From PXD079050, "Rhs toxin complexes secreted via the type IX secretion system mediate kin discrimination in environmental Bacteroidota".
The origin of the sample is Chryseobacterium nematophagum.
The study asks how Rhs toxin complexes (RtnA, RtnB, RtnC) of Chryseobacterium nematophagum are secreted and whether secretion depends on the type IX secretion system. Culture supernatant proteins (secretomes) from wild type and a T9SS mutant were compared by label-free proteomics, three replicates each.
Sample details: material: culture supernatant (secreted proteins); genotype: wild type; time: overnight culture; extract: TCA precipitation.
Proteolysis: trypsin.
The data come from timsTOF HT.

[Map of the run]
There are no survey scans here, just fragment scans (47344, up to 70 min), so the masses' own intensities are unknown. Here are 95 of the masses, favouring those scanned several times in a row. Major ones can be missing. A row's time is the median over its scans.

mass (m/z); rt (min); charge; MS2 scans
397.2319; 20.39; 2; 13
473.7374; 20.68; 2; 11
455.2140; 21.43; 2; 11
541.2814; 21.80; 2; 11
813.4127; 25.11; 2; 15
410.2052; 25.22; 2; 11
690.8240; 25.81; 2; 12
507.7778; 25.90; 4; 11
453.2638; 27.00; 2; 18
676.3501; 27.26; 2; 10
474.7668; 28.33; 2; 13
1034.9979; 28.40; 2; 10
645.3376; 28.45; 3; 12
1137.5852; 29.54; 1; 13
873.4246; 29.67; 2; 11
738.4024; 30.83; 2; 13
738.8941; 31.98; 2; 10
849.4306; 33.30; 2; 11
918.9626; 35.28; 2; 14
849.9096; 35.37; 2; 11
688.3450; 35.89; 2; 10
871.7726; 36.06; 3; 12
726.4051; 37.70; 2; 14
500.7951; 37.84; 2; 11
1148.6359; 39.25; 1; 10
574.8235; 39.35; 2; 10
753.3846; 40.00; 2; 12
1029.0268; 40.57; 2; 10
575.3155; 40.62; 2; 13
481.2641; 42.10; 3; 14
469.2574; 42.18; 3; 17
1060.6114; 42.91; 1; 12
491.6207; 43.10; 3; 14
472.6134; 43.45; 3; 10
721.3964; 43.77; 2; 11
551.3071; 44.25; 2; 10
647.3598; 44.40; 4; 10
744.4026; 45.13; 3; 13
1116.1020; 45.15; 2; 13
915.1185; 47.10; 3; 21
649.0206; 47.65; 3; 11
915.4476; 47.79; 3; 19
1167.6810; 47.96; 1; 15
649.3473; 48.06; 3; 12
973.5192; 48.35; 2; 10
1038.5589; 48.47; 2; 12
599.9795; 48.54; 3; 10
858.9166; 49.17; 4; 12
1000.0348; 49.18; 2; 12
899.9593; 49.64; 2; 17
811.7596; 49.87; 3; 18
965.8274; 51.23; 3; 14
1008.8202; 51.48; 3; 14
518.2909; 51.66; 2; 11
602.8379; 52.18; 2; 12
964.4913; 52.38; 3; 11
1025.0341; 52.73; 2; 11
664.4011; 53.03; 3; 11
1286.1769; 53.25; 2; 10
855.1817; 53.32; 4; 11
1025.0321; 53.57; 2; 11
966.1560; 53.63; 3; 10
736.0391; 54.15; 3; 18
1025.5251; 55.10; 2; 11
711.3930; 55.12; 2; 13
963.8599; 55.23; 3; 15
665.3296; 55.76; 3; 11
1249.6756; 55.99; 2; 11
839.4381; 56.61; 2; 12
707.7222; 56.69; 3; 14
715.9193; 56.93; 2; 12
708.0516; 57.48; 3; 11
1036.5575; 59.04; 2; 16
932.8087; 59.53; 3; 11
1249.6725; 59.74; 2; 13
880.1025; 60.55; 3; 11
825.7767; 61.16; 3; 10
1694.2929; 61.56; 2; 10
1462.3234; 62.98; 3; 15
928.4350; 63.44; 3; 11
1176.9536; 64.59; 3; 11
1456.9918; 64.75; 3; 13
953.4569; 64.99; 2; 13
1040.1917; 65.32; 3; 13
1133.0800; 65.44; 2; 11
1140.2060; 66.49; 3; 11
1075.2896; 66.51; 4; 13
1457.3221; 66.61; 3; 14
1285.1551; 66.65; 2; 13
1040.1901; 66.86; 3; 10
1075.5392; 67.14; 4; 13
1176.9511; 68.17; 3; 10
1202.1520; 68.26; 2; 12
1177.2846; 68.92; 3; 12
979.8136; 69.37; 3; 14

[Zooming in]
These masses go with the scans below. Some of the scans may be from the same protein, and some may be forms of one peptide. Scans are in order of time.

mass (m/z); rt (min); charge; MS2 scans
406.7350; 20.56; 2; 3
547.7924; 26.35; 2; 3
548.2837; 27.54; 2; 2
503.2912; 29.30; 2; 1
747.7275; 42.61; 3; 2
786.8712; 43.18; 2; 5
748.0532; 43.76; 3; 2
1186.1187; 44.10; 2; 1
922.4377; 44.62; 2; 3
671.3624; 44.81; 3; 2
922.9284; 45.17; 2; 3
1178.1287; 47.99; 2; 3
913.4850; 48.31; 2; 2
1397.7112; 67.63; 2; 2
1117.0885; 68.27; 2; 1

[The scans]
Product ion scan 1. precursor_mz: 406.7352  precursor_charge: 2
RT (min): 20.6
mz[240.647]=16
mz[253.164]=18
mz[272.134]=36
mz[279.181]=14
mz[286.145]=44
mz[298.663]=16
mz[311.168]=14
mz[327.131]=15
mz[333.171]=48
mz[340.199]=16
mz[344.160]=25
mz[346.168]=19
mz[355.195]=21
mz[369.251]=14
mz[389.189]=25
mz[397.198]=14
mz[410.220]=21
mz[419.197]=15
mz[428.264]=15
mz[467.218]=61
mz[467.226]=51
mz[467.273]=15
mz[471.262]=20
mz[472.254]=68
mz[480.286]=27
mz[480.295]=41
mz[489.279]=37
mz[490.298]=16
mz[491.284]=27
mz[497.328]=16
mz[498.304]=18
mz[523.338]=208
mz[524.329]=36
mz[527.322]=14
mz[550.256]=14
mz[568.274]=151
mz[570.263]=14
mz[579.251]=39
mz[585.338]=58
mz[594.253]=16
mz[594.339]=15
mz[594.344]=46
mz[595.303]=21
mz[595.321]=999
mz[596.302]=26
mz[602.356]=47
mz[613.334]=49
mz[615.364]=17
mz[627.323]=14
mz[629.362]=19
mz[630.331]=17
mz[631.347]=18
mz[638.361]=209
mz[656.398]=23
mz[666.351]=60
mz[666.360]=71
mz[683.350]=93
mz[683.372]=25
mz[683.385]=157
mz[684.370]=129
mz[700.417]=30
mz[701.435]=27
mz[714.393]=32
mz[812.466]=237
Candidates:
- (-17.03)-QVIRDAK (almost certain)
Protein: Porin family protein (D1631_16400, A0A3M7TJD5)
Matched peaks: y4 489.279, y5 602.356, y6 701.435, b4 480.295, b4 2+ 240.647, b5 595.321, b6 666.360, y4-H2O 471.262, y4-NH3 472.254, y5-NH3 585.338, a6 638.361, p 812.466

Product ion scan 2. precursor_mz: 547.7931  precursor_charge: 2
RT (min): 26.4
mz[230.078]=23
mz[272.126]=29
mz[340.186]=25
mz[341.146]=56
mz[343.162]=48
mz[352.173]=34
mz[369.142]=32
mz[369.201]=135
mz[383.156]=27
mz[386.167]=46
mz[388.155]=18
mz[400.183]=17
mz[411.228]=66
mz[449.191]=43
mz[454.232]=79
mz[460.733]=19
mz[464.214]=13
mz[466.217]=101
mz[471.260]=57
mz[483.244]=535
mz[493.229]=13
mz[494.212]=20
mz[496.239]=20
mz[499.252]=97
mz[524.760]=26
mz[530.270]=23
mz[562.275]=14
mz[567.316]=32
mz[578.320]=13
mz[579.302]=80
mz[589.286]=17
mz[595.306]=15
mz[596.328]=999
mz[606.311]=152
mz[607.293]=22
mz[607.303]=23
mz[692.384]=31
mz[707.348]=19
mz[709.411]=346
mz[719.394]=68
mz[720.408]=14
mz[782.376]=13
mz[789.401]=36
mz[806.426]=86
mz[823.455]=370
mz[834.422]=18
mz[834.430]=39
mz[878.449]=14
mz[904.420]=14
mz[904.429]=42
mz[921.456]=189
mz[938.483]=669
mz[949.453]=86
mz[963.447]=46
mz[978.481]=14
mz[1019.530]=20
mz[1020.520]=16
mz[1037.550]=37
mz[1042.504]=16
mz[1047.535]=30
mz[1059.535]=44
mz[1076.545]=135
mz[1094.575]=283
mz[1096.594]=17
Candidates:
- GVDNLLNHGR (almost certain)
Protein: Porin family protein (D1631_16400, A0A3M7TJD5)
Matched peaks: y3 369.201, y4 483.244, y5 596.328, y6 709.411, y7 823.455, y8 938.483, y9 1037.550, b3 272.126, b4 386.167, b5 499.252, b9 2+ 460.733, y3-NH3 352.173, y4-NH3 466.217, y5-NH3 579.302, y6-NH3 692.384, y7-NH3 806.426, y8-NH3 921.456, y9-NH3 1020.520, b4-NH3 369.142, b6-NH3 595.306, a5 471.260, p 1094.575, internal DN 230.078, internal DNL 343.162

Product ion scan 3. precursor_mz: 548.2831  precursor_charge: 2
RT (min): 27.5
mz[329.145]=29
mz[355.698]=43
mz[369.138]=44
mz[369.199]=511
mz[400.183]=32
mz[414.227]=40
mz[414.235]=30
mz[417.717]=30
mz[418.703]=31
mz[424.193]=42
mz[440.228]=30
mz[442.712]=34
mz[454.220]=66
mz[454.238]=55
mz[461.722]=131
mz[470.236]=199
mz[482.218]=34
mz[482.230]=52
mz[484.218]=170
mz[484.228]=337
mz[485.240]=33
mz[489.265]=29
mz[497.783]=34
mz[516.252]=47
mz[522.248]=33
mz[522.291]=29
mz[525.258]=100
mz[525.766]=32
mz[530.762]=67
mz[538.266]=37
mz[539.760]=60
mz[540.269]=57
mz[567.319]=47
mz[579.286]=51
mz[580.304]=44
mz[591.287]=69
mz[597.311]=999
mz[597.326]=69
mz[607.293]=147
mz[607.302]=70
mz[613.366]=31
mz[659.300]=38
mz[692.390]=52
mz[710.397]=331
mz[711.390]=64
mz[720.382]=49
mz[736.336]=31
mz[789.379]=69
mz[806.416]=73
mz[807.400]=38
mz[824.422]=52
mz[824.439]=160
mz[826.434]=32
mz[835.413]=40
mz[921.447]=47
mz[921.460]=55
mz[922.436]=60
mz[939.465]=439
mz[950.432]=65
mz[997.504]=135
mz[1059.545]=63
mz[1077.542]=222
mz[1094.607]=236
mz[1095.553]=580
Against scan 2, this peptide measures about 0.98 Da heavier. Recurring here: that scan's y3. Moved by the same mass: that scan's y4 to 484.228, y5 to 597.311, y6 to 710.397, y7 to 824.439, y8 to 939.465.
Candidates:
- GVDNLLN(+0.98)HGR (almost certain)
Protein: Porin family protein (D1631_16400, A0A3M7TJD5)
Matched peaks: y3 369.199, y4 484.228, y5 597.311, y6 710.397, y6 2+ 355.698, y7 824.439, y8 939.465, y8 2+ 470.236, b9 921.447, y8-H2O 921.460, y8-NH3 922.436, y8-NH3 2+ 461.722, b4-NH3 369.138, b5-NH3 482.230, p 1095.553, internal VDN 329.145

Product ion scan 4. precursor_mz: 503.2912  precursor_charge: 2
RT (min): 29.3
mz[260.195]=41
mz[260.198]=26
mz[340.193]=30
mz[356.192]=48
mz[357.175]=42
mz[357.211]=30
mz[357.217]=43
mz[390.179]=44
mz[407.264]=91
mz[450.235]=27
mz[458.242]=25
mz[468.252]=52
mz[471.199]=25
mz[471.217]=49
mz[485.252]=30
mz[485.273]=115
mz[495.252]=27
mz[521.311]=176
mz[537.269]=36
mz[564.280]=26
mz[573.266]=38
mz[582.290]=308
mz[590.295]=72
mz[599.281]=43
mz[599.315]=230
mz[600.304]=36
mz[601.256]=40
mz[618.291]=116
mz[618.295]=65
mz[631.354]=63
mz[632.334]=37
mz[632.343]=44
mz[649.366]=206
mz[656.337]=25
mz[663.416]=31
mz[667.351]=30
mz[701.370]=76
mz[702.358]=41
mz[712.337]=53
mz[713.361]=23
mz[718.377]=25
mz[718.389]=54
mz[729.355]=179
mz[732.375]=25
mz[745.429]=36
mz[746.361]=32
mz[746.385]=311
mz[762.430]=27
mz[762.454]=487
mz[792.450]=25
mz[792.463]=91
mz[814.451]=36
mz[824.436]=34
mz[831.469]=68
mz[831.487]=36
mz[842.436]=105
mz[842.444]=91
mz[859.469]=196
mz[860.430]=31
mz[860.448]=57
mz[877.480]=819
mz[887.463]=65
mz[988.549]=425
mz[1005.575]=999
Candidates:
- EKVQNFLK (about even)
- KEVQNFLK (less likely)
Protein: Iron-sulfur cluster carrier protein (D1632_06995, A0A3M7LCY6), if the peptide is right
Matched peaks, taking the likeliest candidate: y2 260.198, y3 407.264, y4 521.311, y5 649.366, b3 357.211, b4 485.273, b5 599.315, b6 746.385, b7 859.469, y5-NH3 632.343, b3-NH3 340.193, b4-NH3 468.252, b5-NH3 582.290, b6-NH3 729.355, b7-NH3 842.444, a6 718.389, a7 831.469, p 1005.575, internal QNF 390.179

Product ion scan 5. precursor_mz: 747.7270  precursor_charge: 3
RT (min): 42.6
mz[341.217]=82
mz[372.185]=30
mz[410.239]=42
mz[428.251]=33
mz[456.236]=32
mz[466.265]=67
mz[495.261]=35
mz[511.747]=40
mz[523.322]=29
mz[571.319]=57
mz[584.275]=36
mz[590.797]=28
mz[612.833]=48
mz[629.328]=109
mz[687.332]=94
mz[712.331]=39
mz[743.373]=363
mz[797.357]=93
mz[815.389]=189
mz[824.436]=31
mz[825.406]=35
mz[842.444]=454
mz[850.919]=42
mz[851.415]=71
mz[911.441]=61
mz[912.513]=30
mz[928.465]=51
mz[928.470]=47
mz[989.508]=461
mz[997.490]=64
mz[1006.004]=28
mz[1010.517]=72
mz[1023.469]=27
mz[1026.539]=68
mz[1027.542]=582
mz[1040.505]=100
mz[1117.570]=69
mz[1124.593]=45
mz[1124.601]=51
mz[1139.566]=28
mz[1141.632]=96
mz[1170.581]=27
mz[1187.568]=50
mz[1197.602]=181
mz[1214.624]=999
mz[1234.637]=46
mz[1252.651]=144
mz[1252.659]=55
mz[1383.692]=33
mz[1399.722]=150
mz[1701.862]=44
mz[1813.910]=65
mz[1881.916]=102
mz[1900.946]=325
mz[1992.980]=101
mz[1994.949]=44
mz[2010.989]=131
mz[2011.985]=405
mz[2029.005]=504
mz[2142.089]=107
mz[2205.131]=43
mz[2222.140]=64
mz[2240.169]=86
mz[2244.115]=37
Candidates:
- VIQSIKNEDPQFVNYFTAK (almost certain)
Protein: Right-handed parallel beta-helix repeat-containing protein (D1632_18045, A0A3M7L648)
Matched peaks: y4 466.265, y5 629.328, y6 743.373, y6 2+ 372.185, y7 842.444, y8 989.508, y8 2+ 495.261, y9 1117.570, y10 1214.624, y14 2+ 850.919, y15 1813.910, y16 1900.946, y17 2029.005, y18 2142.089, b3 341.217, b4 428.251, b8 912.513, b9 1027.542, b10 1124.593, b11 1252.651, b12 1399.722, y7-H2O 824.436, y7-NH3 825.406, y10-NH3 1197.602, y17-H2O 2010.989, y17-NH3 2011.985, y17-H2O 2+ 1006.004, b4-H2O 410.239, b5-H2O 523.322, b9-NH3 1010.517, b11-H2O 1234.637, y14 2+ M+1 851.415

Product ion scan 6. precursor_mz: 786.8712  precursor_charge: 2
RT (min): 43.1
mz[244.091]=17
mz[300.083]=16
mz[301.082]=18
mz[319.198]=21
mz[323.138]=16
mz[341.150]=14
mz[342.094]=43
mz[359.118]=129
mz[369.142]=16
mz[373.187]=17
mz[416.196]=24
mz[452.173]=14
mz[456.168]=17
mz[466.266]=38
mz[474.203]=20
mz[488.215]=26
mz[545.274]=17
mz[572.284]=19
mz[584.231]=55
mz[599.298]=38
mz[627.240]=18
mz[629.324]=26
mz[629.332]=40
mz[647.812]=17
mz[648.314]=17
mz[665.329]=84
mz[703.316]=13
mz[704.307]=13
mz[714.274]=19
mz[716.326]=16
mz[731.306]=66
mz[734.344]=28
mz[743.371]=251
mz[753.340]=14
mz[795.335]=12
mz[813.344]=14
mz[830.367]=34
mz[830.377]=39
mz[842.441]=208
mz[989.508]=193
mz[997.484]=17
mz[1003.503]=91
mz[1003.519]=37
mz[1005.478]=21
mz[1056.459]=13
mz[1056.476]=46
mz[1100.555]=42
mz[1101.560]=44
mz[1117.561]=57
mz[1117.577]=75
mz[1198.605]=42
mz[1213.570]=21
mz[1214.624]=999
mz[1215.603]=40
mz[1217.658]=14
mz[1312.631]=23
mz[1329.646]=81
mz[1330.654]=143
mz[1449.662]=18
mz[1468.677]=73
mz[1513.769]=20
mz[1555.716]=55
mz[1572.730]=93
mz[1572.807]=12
Compared with scan 5, this peptide measures about 668.43 Da lighter. Recurring here: that scan's y4, y5, y6, y7, y8, y9 and y10. Shifted by that mass: that scan's b9 to 359.118 (b3 here), b10 to 456.168 (b4 here), b11 to 584.231 (b5 here), b12 to 731.306 (b6 here).
Candidates:
- NEDPQFVNYFTAK (almost certain)
Protein: Right-handed parallel beta-helix repeat-containing protein (D1632_18045, A0A3M7L648)
Matched peaks: y3 319.198, y4 466.266, y5 629.332, y6 743.371, y7 842.441, y8 989.508, y9 1117.561, y10 1214.624, y11 1329.646, y11 2+ 665.329, b2 244.091, b3 359.118, b4 456.168, b5 584.231, b6 731.306, b7 830.367, y9-NH3 1100.555, y10-NH3 2+ 599.298, y11-NH3 1312.631, b3-NH3 342.094, b6-NH3 714.274, b7-NH3 813.344, p 1572.730, internal PQF 373.187, internal DPQF 488.215, y9-NH3 M+1 1101.560

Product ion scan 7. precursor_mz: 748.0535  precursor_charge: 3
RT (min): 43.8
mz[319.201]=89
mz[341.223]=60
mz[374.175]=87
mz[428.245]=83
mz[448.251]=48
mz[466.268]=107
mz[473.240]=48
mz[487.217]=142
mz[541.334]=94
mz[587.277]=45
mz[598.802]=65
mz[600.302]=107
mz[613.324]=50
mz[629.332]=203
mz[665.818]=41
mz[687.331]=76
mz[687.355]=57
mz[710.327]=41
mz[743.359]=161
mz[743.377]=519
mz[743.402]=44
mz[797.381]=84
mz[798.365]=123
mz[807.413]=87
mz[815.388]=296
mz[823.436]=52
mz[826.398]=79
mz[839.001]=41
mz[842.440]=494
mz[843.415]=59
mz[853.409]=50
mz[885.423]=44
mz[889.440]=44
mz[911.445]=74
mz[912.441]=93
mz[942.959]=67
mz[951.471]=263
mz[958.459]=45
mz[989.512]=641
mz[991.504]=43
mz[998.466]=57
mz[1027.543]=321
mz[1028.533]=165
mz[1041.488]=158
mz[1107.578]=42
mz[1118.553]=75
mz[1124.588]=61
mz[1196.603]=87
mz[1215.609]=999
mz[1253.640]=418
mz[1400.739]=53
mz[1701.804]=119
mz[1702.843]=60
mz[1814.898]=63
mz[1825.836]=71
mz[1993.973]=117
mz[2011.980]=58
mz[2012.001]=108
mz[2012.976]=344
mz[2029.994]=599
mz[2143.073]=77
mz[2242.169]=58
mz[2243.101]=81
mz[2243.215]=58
Relative to scan 5, the neutral mass is about 0.98 Da heavier. Shared peaks include scan 5's b4, b9, b10, y4, y5, y6, y7 and y8. Shifted by that mass: scan 5's b11 to 1253.640, y9 to 1118.553, y10 to 1215.609, y15 to 1814.898, y17 to 2029.994.
Candidates:
- VIQSIKNEDPQ(+0.98)FVNYFTAK (almost certain)
Protein: Right-handed parallel beta-helix repeat-containing protein (D1632_18045, A0A3M7L648)
Matched peaks: y3 319.201, y4 466.268, y5 629.332, y6 743.377, y7 842.440, y8 989.512, y9 1118.553, y10 1215.609, y11 2+ 665.818, y14 1701.804, y15 1814.898, y16 2+ 951.471, y17 2029.994, y18 2143.073, b3 341.223, b4 428.245, b5 541.334, b9 1027.543, b10 1124.588, b11 1253.640, b14 2+ 807.413, y4-H2O 448.251, y16-NH3 2+ 942.959, y17-H2O 2011.980, y17-NH3 2012.976, b10-NH3 1107.578, internal PQ(+0.98)FV 473.240, internal KNED 487.217

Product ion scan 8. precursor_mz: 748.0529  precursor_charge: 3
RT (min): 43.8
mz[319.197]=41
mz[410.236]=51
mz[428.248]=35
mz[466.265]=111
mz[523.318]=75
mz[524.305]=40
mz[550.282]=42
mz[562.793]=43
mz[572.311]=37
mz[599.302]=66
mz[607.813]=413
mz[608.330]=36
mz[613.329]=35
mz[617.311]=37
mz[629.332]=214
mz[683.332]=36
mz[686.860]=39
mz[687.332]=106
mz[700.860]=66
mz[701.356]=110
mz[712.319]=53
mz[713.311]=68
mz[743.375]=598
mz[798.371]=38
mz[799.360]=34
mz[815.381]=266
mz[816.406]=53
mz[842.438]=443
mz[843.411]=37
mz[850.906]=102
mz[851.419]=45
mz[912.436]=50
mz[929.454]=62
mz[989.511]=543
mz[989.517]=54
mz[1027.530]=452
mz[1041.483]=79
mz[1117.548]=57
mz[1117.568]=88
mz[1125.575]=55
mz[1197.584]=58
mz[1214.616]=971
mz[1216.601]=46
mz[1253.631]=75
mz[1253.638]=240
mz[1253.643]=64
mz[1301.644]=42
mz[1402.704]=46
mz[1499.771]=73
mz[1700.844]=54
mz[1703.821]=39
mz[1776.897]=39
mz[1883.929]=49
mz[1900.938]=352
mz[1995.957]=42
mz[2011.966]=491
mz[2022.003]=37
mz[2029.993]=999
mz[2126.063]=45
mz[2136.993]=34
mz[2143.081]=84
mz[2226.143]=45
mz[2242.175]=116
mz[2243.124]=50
The same precursor as scan 7 and at about the same time. A modification may sit on another residue here, which would move the fragments between the two sites. Recurring here: that scan's y3, y4, y5, y6, y7, y8, y17 and y18.
Candidates:
- VIQSIKN(+0.98)EDPQFVNYFTAK (more likely than not)
- VIQSIKNEDPQFVNYFTAK as its M+1 isotope (less likely)
Protein: Right-handed parallel beta-helix repeat-containing protein (D1632_18045, A0A3M7L648)
Matched peaks, taking the likeliest candidate: y3 319.197, y4 466.265, y5 629.332, y6 743.375, y7 842.438, y8 989.511, y9 1117.568, y10 1214.616, y10 2+ 607.813, y14 2+ 851.419, y17 2029.993, y18 2143.081, b4 428.248, b10 1125.575, b11 1253.638, b12 2+ 700.860, b13 1499.771, b15 1776.897, y9-H2O 2+ 550.282, y10-NH3 1197.584, y10-NH3 2+ 599.302, y16-H2O 1883.929, y17-H2O 2011.966, y18-NH3 2126.063, b4-H2O 410.236, b5-H2O 523.318, b5-NH3 524.305, b12 2+ M+1 701.356

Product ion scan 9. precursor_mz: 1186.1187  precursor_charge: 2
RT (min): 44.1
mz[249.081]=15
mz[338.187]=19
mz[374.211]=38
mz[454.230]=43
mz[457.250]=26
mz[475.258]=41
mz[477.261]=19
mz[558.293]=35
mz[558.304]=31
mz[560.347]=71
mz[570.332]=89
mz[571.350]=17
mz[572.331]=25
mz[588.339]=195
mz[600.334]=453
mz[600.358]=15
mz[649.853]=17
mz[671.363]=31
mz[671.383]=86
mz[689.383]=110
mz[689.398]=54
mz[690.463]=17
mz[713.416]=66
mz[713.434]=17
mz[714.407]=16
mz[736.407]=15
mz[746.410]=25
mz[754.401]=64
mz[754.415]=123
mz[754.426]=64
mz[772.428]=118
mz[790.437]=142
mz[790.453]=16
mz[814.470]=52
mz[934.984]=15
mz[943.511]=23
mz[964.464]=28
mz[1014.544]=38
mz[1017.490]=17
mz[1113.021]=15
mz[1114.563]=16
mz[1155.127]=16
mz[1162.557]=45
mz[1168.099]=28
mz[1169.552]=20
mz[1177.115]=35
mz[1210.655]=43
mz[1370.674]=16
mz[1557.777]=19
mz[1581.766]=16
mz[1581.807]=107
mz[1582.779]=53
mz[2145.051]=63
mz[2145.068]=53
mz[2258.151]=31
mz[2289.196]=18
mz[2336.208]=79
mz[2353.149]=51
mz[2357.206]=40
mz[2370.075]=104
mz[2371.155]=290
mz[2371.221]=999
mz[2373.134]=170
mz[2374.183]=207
Candidates:
- IIM(+15.99)TLTTPNC(+57.02)PVAETLPQEVK (almost certain)
Protein: SUF system Fe-S cluster assembly protein (D1631_02815, A0A3M7TCG2)
Matched peaks: y5 600.334, y6 713.416, y7 814.470, y8 943.511, y9 1014.544, y11 1210.655, y12 1370.674, y14 1581.807, y19 2145.051, y20 2258.151, b3 374.211, b4 475.258, b5 588.339, b6 689.383, b7 790.437, b14 1557.777, b4-H2O 457.250, b5-H2O 570.332, b6-H2O 671.383, b7-H2O 772.428, a5 560.347, p-H2O 2+ 1177.115, p 2371.221, internal PQEV 454.230

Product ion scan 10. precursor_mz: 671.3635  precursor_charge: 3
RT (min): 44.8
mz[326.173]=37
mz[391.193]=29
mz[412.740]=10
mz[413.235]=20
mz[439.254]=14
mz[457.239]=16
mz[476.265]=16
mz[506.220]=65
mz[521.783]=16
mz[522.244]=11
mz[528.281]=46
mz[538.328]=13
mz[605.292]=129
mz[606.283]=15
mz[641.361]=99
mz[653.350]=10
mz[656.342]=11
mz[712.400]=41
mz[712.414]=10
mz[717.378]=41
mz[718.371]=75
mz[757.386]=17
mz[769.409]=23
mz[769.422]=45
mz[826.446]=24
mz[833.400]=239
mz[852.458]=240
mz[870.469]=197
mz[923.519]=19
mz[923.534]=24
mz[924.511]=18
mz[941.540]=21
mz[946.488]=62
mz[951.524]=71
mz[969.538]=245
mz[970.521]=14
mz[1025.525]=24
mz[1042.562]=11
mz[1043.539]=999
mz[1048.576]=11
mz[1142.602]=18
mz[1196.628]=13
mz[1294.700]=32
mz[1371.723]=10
Candidates:
- GKGDVAIAGTVPLDIVN(+0.98)ESR (almost certain)
Protein: Right-handed parallel beta-helix repeat-containing protein (D1632_18045, A0A3M7L648)
Matched peaks: y3 391.193, y4 506.220, y5 605.292, y6 718.371, y7 833.400, y8 946.488, y9 1043.539, y10 1142.602, y13 1371.723, b5 457.239, b6 528.281, b7 641.361, b8 712.400, b9 769.422, b10 870.469, b11 969.538, b14 1294.700, y9-H2O 1025.525, y15-H2O 2+ 769.409, b10-H2O 852.458, b11-H2O 951.524, b11-H2O 2+ 476.265, b12-H2O 1048.576, a11 941.540, internal PLD 326.173, internal PLDI 439.254, internal PLDIV 538.328, internal PLDIVN(+0.98) 653.350

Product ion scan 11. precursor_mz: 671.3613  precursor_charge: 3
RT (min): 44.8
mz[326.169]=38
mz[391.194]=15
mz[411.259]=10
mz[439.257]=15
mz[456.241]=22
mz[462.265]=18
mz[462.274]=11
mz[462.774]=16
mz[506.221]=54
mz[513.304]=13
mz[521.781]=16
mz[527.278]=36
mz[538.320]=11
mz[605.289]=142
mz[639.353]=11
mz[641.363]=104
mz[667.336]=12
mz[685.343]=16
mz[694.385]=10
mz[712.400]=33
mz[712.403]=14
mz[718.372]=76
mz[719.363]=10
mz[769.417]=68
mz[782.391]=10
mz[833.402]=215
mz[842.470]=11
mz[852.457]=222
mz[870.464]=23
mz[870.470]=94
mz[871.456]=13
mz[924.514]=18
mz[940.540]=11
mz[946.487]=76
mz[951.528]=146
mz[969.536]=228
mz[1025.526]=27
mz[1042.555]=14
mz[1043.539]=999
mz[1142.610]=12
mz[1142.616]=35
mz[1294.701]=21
The same precursor as scan 10 and at about the same time. Recurring here: that scan's y3, y4, y5, y6, y7, y8, y9 and y10.
Candidates:
- GKGDVAIAGTVPLDIVN(+0.98)ESR (almost certain)
Protein: Right-handed parallel beta-helix repeat-containing protein (D1632_18045, A0A3M7L648)
Matched peaks: y3 391.194, y4 506.221, y5 605.289, y6 718.372, y7 833.402, y8 946.487, y9 1043.539, y10 1142.610, b7 641.363, b8 712.400, b9 769.417, b10 870.470, b11 969.536, b14 1294.701, y9-H2O 1025.526, b8-H2O 694.385, b10-H2O 852.457, b11-H2O 951.528, a10 842.470, internal PLD 326.169, internal TVPL 411.259, internal PLDI 439.257

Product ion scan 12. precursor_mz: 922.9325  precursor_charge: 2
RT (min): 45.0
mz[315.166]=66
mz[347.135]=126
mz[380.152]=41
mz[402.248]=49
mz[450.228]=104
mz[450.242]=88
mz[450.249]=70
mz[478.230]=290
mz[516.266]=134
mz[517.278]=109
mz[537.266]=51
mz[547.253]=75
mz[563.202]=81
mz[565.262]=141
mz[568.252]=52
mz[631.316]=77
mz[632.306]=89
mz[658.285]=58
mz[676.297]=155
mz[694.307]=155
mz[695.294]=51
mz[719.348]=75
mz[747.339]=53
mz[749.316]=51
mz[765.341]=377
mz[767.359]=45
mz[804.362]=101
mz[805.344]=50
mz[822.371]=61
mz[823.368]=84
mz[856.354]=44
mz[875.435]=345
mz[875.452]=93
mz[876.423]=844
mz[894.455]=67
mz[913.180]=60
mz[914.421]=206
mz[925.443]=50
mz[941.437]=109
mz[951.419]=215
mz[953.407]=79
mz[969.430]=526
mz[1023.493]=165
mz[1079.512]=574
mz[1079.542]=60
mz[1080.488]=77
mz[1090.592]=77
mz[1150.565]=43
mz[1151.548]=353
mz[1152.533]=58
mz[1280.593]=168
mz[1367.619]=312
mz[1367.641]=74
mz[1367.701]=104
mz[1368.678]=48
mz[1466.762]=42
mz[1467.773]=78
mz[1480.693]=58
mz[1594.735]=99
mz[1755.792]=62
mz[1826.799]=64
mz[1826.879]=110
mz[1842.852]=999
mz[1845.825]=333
Candidates:
- YSNISEAGFPFDN(+0.98)NIR (highly likely)
- YSNISEAGFPFDNN(+0.98)IR (less likely)
Protein: Right-handed parallel beta-helix repeat-containing protein (D1632_18045, A0A3M7L648)
Matched peaks, taking the likeliest candidate: y3 402.248, y4 517.278, y5 632.306, y7 876.423, y8 1023.493, y10 1151.548, y11 1280.593, y12 1367.619, y13 1480.693, y14 1594.735, b4 478.230, b5 565.262, b6 694.307, b7 765.341, b8 822.371, b9 969.430, b3-H2O 347.135, b5-H2O 547.253, b6-H2O 676.297, b7-H2O 747.339, b8-H2O 804.362, b8-NH3 805.344, b9-H2O 951.419, a5 537.266, a9 941.437, p-NH3 2+ 914.421, internal SNI 315.166

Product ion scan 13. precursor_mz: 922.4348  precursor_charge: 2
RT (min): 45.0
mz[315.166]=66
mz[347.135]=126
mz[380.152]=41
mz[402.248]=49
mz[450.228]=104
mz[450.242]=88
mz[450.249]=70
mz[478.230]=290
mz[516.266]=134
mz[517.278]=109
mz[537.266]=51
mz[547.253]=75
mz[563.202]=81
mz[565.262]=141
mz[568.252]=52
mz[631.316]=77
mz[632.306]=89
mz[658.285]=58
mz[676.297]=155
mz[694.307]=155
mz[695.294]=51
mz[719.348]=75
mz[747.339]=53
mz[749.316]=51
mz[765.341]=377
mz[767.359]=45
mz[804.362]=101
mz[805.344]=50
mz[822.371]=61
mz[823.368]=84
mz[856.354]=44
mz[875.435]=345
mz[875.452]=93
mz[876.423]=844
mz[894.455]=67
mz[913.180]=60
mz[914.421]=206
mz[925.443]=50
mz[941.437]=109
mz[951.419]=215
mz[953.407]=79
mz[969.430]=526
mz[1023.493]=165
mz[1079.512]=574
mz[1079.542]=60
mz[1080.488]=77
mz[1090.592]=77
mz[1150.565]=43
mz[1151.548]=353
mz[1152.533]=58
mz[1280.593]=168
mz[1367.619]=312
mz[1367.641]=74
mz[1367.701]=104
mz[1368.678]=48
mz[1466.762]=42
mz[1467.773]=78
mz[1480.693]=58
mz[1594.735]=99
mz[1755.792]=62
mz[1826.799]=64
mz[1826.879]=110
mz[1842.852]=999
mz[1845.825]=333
Against scan 12, this peptide measures about 1.00 Da lighter. Shared peaks include scan 12's b4, b5, b6, b7, b8, b9 and y3. Shifted by that mass: scan 12's y5 to 631.316, y7 to 875.435, y10 to 1150.565.
Candidates:
- YSNISEAGFPFDNNIR (almost certain)
Protein: Right-handed parallel beta-helix repeat-containing protein (D1632_18045, A0A3M7L648)
Matched peaks: y3 402.248, y5 631.316, y7 875.435, y10 1150.565, b4 478.230, b5 565.262, b6 694.307, b7 765.341, b8 822.371, b9 969.430, b3-H2O 347.135, b5-H2O 547.253, b6-H2O 676.297, b7-H2O 747.339, b8-H2O 804.362, b8-NH3 805.344, b9-H2O 951.419, a5 537.266, a9 941.437, internal SNI 315.166

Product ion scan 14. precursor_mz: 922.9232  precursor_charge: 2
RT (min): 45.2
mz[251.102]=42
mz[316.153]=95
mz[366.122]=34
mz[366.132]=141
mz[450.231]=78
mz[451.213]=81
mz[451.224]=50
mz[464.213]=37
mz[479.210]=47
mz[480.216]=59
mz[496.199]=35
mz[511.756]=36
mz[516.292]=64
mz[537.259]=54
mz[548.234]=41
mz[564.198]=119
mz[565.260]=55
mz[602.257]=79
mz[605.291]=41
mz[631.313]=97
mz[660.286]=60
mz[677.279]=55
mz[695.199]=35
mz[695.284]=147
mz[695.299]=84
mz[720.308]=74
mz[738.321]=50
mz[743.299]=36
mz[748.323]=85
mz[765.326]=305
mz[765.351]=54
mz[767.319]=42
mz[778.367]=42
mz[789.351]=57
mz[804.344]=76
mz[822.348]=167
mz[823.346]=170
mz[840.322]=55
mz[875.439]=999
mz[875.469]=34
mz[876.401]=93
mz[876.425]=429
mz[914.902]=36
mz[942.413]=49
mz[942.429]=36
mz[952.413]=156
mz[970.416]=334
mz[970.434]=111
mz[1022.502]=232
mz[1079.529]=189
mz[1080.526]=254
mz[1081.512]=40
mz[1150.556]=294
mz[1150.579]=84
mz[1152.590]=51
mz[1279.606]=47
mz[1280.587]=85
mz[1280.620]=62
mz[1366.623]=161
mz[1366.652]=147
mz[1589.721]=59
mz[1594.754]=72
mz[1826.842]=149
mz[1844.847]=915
Relative to scan 13, the neutral mass is about 0.98 Da heavier. The peaks in common include scan 13's y5, y7 and y10. Shifted by that mass: scan 13's b4 to 479.210, b6 to 695.284, b8 to 823.346, b9 to 970.416.
Candidates:
- YSN(+0.98)ISEAGFPFDNNIR (almost certain)
Protein: Right-handed parallel beta-helix repeat-containing protein (D1632_18045, A0A3M7L648)
Matched peaks: y4 516.292, y5 631.313, y7 875.439, y8 1022.502, y8 2+ 511.756, y9 1079.529, y10 1150.556, y11 1279.606, y12 1366.652, y14 1594.754, b2 251.102, b3 366.132, b4 479.210, b6 695.284, b8 823.346, b9 970.416, y14-NH3 2+ 789.351, b5-H2O 548.234, b6-H2O 677.279, b7-H2O 748.323, b9-H2O 952.413, a9 942.413, p 1844.847, y9 M+1 1080.526

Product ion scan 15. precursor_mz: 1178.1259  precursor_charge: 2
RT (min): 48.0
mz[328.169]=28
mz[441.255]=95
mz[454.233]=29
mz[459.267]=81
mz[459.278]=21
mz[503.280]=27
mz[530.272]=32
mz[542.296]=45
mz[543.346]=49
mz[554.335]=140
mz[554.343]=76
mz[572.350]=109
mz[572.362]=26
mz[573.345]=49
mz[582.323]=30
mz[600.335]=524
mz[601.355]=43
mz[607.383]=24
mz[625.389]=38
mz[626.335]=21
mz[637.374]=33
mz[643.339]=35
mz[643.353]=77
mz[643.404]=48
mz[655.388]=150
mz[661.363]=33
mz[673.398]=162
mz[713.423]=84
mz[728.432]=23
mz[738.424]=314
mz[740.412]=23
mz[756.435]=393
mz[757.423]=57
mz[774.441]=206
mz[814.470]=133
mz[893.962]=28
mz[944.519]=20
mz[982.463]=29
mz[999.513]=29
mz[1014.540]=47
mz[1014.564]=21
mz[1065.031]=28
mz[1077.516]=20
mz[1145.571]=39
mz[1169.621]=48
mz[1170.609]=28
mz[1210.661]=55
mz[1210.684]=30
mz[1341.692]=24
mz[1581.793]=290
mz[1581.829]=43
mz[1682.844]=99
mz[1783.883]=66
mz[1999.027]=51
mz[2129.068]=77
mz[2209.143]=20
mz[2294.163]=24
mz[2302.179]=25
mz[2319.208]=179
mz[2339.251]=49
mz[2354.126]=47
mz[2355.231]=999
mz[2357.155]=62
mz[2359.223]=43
Against scan 9, the neutral mass is about 15.99 Da lighter. The peaks in common include that scan's y5, y6, y7, y9, y11 and y14. Moved by the same mass: that scan's b4 to 459.267, b5 to 572.350, b6 to 673.398, b7 to 774.441, y19 to 2129.068.
Candidates:
- IIMTLTTPNC(+57.02)PVAETLPQEVK (almost certain)
Protein: SUF system Fe-S cluster assembly protein (D1631_02815, A0A3M7TCG2)
Matched peaks: y4 503.280, y5 600.335, y6 713.423, y7 814.470, y9 1014.540, y11 1210.661, y14 1581.793, y15 1682.844, y16 1783.883, y18 2+ 999.513, y19 2129.068, y19 2+ 1065.031, b4 459.267, b5 572.350, b6 673.398, b7 774.441, b10 1145.571, b12 1341.692, b20 2209.143, y5-H2O 582.323, b4-H2O 441.255, b5-H2O 554.335, b6-H2O 655.388, b7-H2O 756.435, p-NH3 2+ 1169.621, p 2355.231, internal PQEV 454.233

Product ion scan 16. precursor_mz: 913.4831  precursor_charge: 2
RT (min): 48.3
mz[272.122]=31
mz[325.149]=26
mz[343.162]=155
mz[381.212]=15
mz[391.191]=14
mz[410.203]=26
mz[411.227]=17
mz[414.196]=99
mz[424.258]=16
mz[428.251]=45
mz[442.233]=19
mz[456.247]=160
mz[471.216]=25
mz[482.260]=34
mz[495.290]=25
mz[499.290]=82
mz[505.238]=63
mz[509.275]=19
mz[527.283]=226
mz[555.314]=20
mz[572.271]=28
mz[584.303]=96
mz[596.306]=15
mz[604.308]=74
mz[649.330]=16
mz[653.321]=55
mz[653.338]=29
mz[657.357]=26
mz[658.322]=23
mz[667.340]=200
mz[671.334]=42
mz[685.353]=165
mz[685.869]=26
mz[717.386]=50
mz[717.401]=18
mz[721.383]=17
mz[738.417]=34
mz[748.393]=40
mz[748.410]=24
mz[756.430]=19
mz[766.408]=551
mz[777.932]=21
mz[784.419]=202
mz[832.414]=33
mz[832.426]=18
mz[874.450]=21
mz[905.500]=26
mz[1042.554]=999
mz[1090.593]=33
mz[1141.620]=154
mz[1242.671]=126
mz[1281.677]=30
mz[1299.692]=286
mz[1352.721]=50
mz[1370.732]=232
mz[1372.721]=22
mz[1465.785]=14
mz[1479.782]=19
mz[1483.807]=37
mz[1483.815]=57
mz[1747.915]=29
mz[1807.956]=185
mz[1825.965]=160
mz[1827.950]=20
Candidates:
- GDVAIAGTVPLDIVNESR (almost certain)
Protein: Right-handed parallel beta-helix repeat-containing protein (D1632_18045, A0A3M7L648)
Matched peaks: y3 391.191, y4 505.238, y5 604.308, y6 717.386, y7 832.414, y9 1042.554, y10 1141.620, y11 1242.671, y12 1299.692, y13 1370.732, y13 2+ 685.869, y14 1483.815, y15 2+ 777.932, b3 272.122, b4 343.162, b5 456.247, b6 527.283, b7 584.303, b8 685.353, b9 784.419, y12-H2O 1281.677, y13-H2O 1352.721, b4-H2O 325.149, b6-H2O 509.275, b8-H2O 667.340, b9-H2O 766.408, a5 428.251, a6 499.290, a8 657.357, a9 756.430, p 1825.965, internal DIVN 442.233

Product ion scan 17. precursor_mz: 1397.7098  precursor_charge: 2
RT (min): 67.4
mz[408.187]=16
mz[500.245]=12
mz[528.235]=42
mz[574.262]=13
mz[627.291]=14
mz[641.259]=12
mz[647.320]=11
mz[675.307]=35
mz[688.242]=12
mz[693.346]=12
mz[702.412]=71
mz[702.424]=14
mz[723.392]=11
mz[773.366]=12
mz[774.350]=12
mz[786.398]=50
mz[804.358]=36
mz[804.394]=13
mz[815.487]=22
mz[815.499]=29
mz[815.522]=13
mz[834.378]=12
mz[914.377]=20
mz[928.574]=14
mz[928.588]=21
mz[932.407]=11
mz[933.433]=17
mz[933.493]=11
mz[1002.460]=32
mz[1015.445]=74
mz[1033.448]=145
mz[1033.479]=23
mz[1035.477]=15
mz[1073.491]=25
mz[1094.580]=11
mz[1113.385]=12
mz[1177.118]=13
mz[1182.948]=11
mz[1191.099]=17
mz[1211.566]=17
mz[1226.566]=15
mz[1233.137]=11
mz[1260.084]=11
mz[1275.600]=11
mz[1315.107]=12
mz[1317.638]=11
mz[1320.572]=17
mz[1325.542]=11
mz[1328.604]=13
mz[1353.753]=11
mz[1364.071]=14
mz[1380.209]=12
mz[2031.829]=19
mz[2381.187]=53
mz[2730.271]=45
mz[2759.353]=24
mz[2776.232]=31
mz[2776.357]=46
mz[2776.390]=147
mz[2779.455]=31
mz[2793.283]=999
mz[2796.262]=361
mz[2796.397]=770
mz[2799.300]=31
Candidates:
- ENAVNFEQTPGQQFEFLIQNSLLK (highly likely)
Protein: Right-handed parallel beta-helix repeat-containing protein (D1632_18045, A0A3M7L648)
Matched peaks: y6 702.412, y7 815.499, y8 928.588, y20 2381.187, y20 2+ 1191.099, b5 528.235, b6 675.307, b7 804.358, b8 932.407, b9 1033.448, b9-H2O 1015.445, a5 500.245

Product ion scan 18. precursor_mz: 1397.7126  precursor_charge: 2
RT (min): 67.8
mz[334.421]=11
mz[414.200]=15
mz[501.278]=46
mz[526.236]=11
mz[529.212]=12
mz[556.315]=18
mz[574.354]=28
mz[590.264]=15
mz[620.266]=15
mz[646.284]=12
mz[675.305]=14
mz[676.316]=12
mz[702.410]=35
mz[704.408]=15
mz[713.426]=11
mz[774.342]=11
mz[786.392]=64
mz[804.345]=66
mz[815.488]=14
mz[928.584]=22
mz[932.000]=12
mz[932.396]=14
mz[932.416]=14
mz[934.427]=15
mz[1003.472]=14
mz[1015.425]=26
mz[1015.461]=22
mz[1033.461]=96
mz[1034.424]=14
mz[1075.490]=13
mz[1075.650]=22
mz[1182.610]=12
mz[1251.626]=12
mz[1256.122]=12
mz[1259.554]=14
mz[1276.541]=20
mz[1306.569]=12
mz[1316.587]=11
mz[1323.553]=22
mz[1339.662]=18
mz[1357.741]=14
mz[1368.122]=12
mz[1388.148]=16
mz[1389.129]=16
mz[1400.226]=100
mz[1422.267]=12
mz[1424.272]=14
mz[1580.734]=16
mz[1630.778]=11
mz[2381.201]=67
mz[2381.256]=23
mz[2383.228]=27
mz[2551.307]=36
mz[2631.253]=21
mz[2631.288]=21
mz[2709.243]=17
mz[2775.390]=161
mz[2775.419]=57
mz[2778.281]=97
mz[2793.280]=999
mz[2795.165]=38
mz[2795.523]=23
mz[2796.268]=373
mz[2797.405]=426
Same precursor as scan 17 and at about the same time. Recurring here: that scan's b6, b7, b8, b9, y6, y7, y8 and y20.
Candidates:
- ENAVNFEQTPGQQFEFLIQNSLLK (highly likely)
Protein: Right-handed parallel beta-helix repeat-containing protein (D1632_18045, A0A3M7L648)
Matched peaks: y5 574.354, y6 702.410, y7 815.488, y8 928.584, y9 1075.650, y16 2+ 932.000, y20 2381.201, y22 2551.307, b4 414.200, b6 675.305, b7 804.345, b8 932.416, b9 1033.461, y20-NH3 2+ 1182.610, b9-H2O 1015.461, b23-NH3 2631.288

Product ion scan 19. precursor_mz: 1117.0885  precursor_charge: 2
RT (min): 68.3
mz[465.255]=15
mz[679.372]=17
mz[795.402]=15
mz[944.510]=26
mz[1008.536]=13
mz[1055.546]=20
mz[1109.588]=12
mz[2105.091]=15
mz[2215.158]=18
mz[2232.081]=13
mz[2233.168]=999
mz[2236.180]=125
Candidates:
- GAYFIKDNVAVGGYVTLGFNK (highly likely)
Protein: Porin family protein (D1631_16400, A0A3M7TJD5)
Matched peaks: y6 679.372, y10 1055.546, y19 2105.091, b7 795.402

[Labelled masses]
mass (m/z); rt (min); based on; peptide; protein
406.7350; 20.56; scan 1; (-17.03)-QVIRDAK; Porin family protein (A0A3M7TJD5)
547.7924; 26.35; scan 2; GVDNLLNHGR; Porin family protein (A0A3M7TJD5)
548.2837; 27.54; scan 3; GVDNLLN(+0.98)HGR; Porin family protein (A0A3M7TJD5)
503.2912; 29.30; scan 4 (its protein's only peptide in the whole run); EKVQNFLK (only a guess); Iron-sulfur cluster carrier protein (A0A3M7LCY6), if the peptide is right (rests on one peptide)
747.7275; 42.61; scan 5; VIQSIKNEDPQFVNYFTAK; Right-handed parallel beta-helix repeat-containing protein (A0A3M7L648)
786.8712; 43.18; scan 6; NEDPQFVNYFTAK; Right-handed parallel beta-helix repeat-containing protein (A0A3M7L648)
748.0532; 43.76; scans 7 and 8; VIQSIKNEDPQ(+0.98)FVNYFTAK; Right-handed parallel beta-helix repeat-containing protein (A0A3M7L648)
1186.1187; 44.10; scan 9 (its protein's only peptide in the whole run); IIM(+15.99)TLTTPNC(+57.02)PVAETLPQEVK; SUF system Fe-S cluster assembly protein (A0A3M7TCG2) (rests on one peptide)
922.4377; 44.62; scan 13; YSNISEAGFPFDNNIR; Right-handed parallel beta-helix repeat-containing protein (A0A3M7L648)
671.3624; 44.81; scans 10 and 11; GKGDVAIAGTVPLDIVN(+0.98)ESR; Right-handed parallel beta-helix repeat-containing protein (A0A3M7L648)
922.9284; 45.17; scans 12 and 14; YSN(+0.98)ISEAGFPFDNNIR; Right-handed parallel beta-helix repeat-containing protein (A0A3M7L648)
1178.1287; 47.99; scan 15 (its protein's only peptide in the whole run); IIMTLTTPNC(+57.02)PVAETLPQEVK; SUF system Fe-S cluster assembly protein (A0A3M7TCG2) (rests on one peptide)
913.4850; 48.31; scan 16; GDVAIAGTVPLDIVNESR; Right-handed parallel beta-helix repeat-containing protein (A0A3M7L648)
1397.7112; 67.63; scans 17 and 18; ENAVNFEQTPGQQFEFLIQNSLLK; Right-handed parallel beta-helix repeat-containing protein (A0A3M7L648)
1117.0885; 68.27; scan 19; GAYFIKDNVAVGGYVTLGFNK; Porin family protein (A0A3M7TJD5)

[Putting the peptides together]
- Scans 1, 2, 3 and 19: 3 peptides of Porin family protein (D1631_16400, A0A3M7TJD5). These scans cover residues 55-75, 102-111 and 190-196 of its 196 residues.
- Scans 5, 6, 7, 8, 10, 11, 12, 13, 14, 16, 17 and 18: 6 peptides of Right-handed parallel beta-helix repeat-containing protein (D1632_18045, A0A3M7L648). These scans cover residues 369-427 and 440-459 of its 469 residues.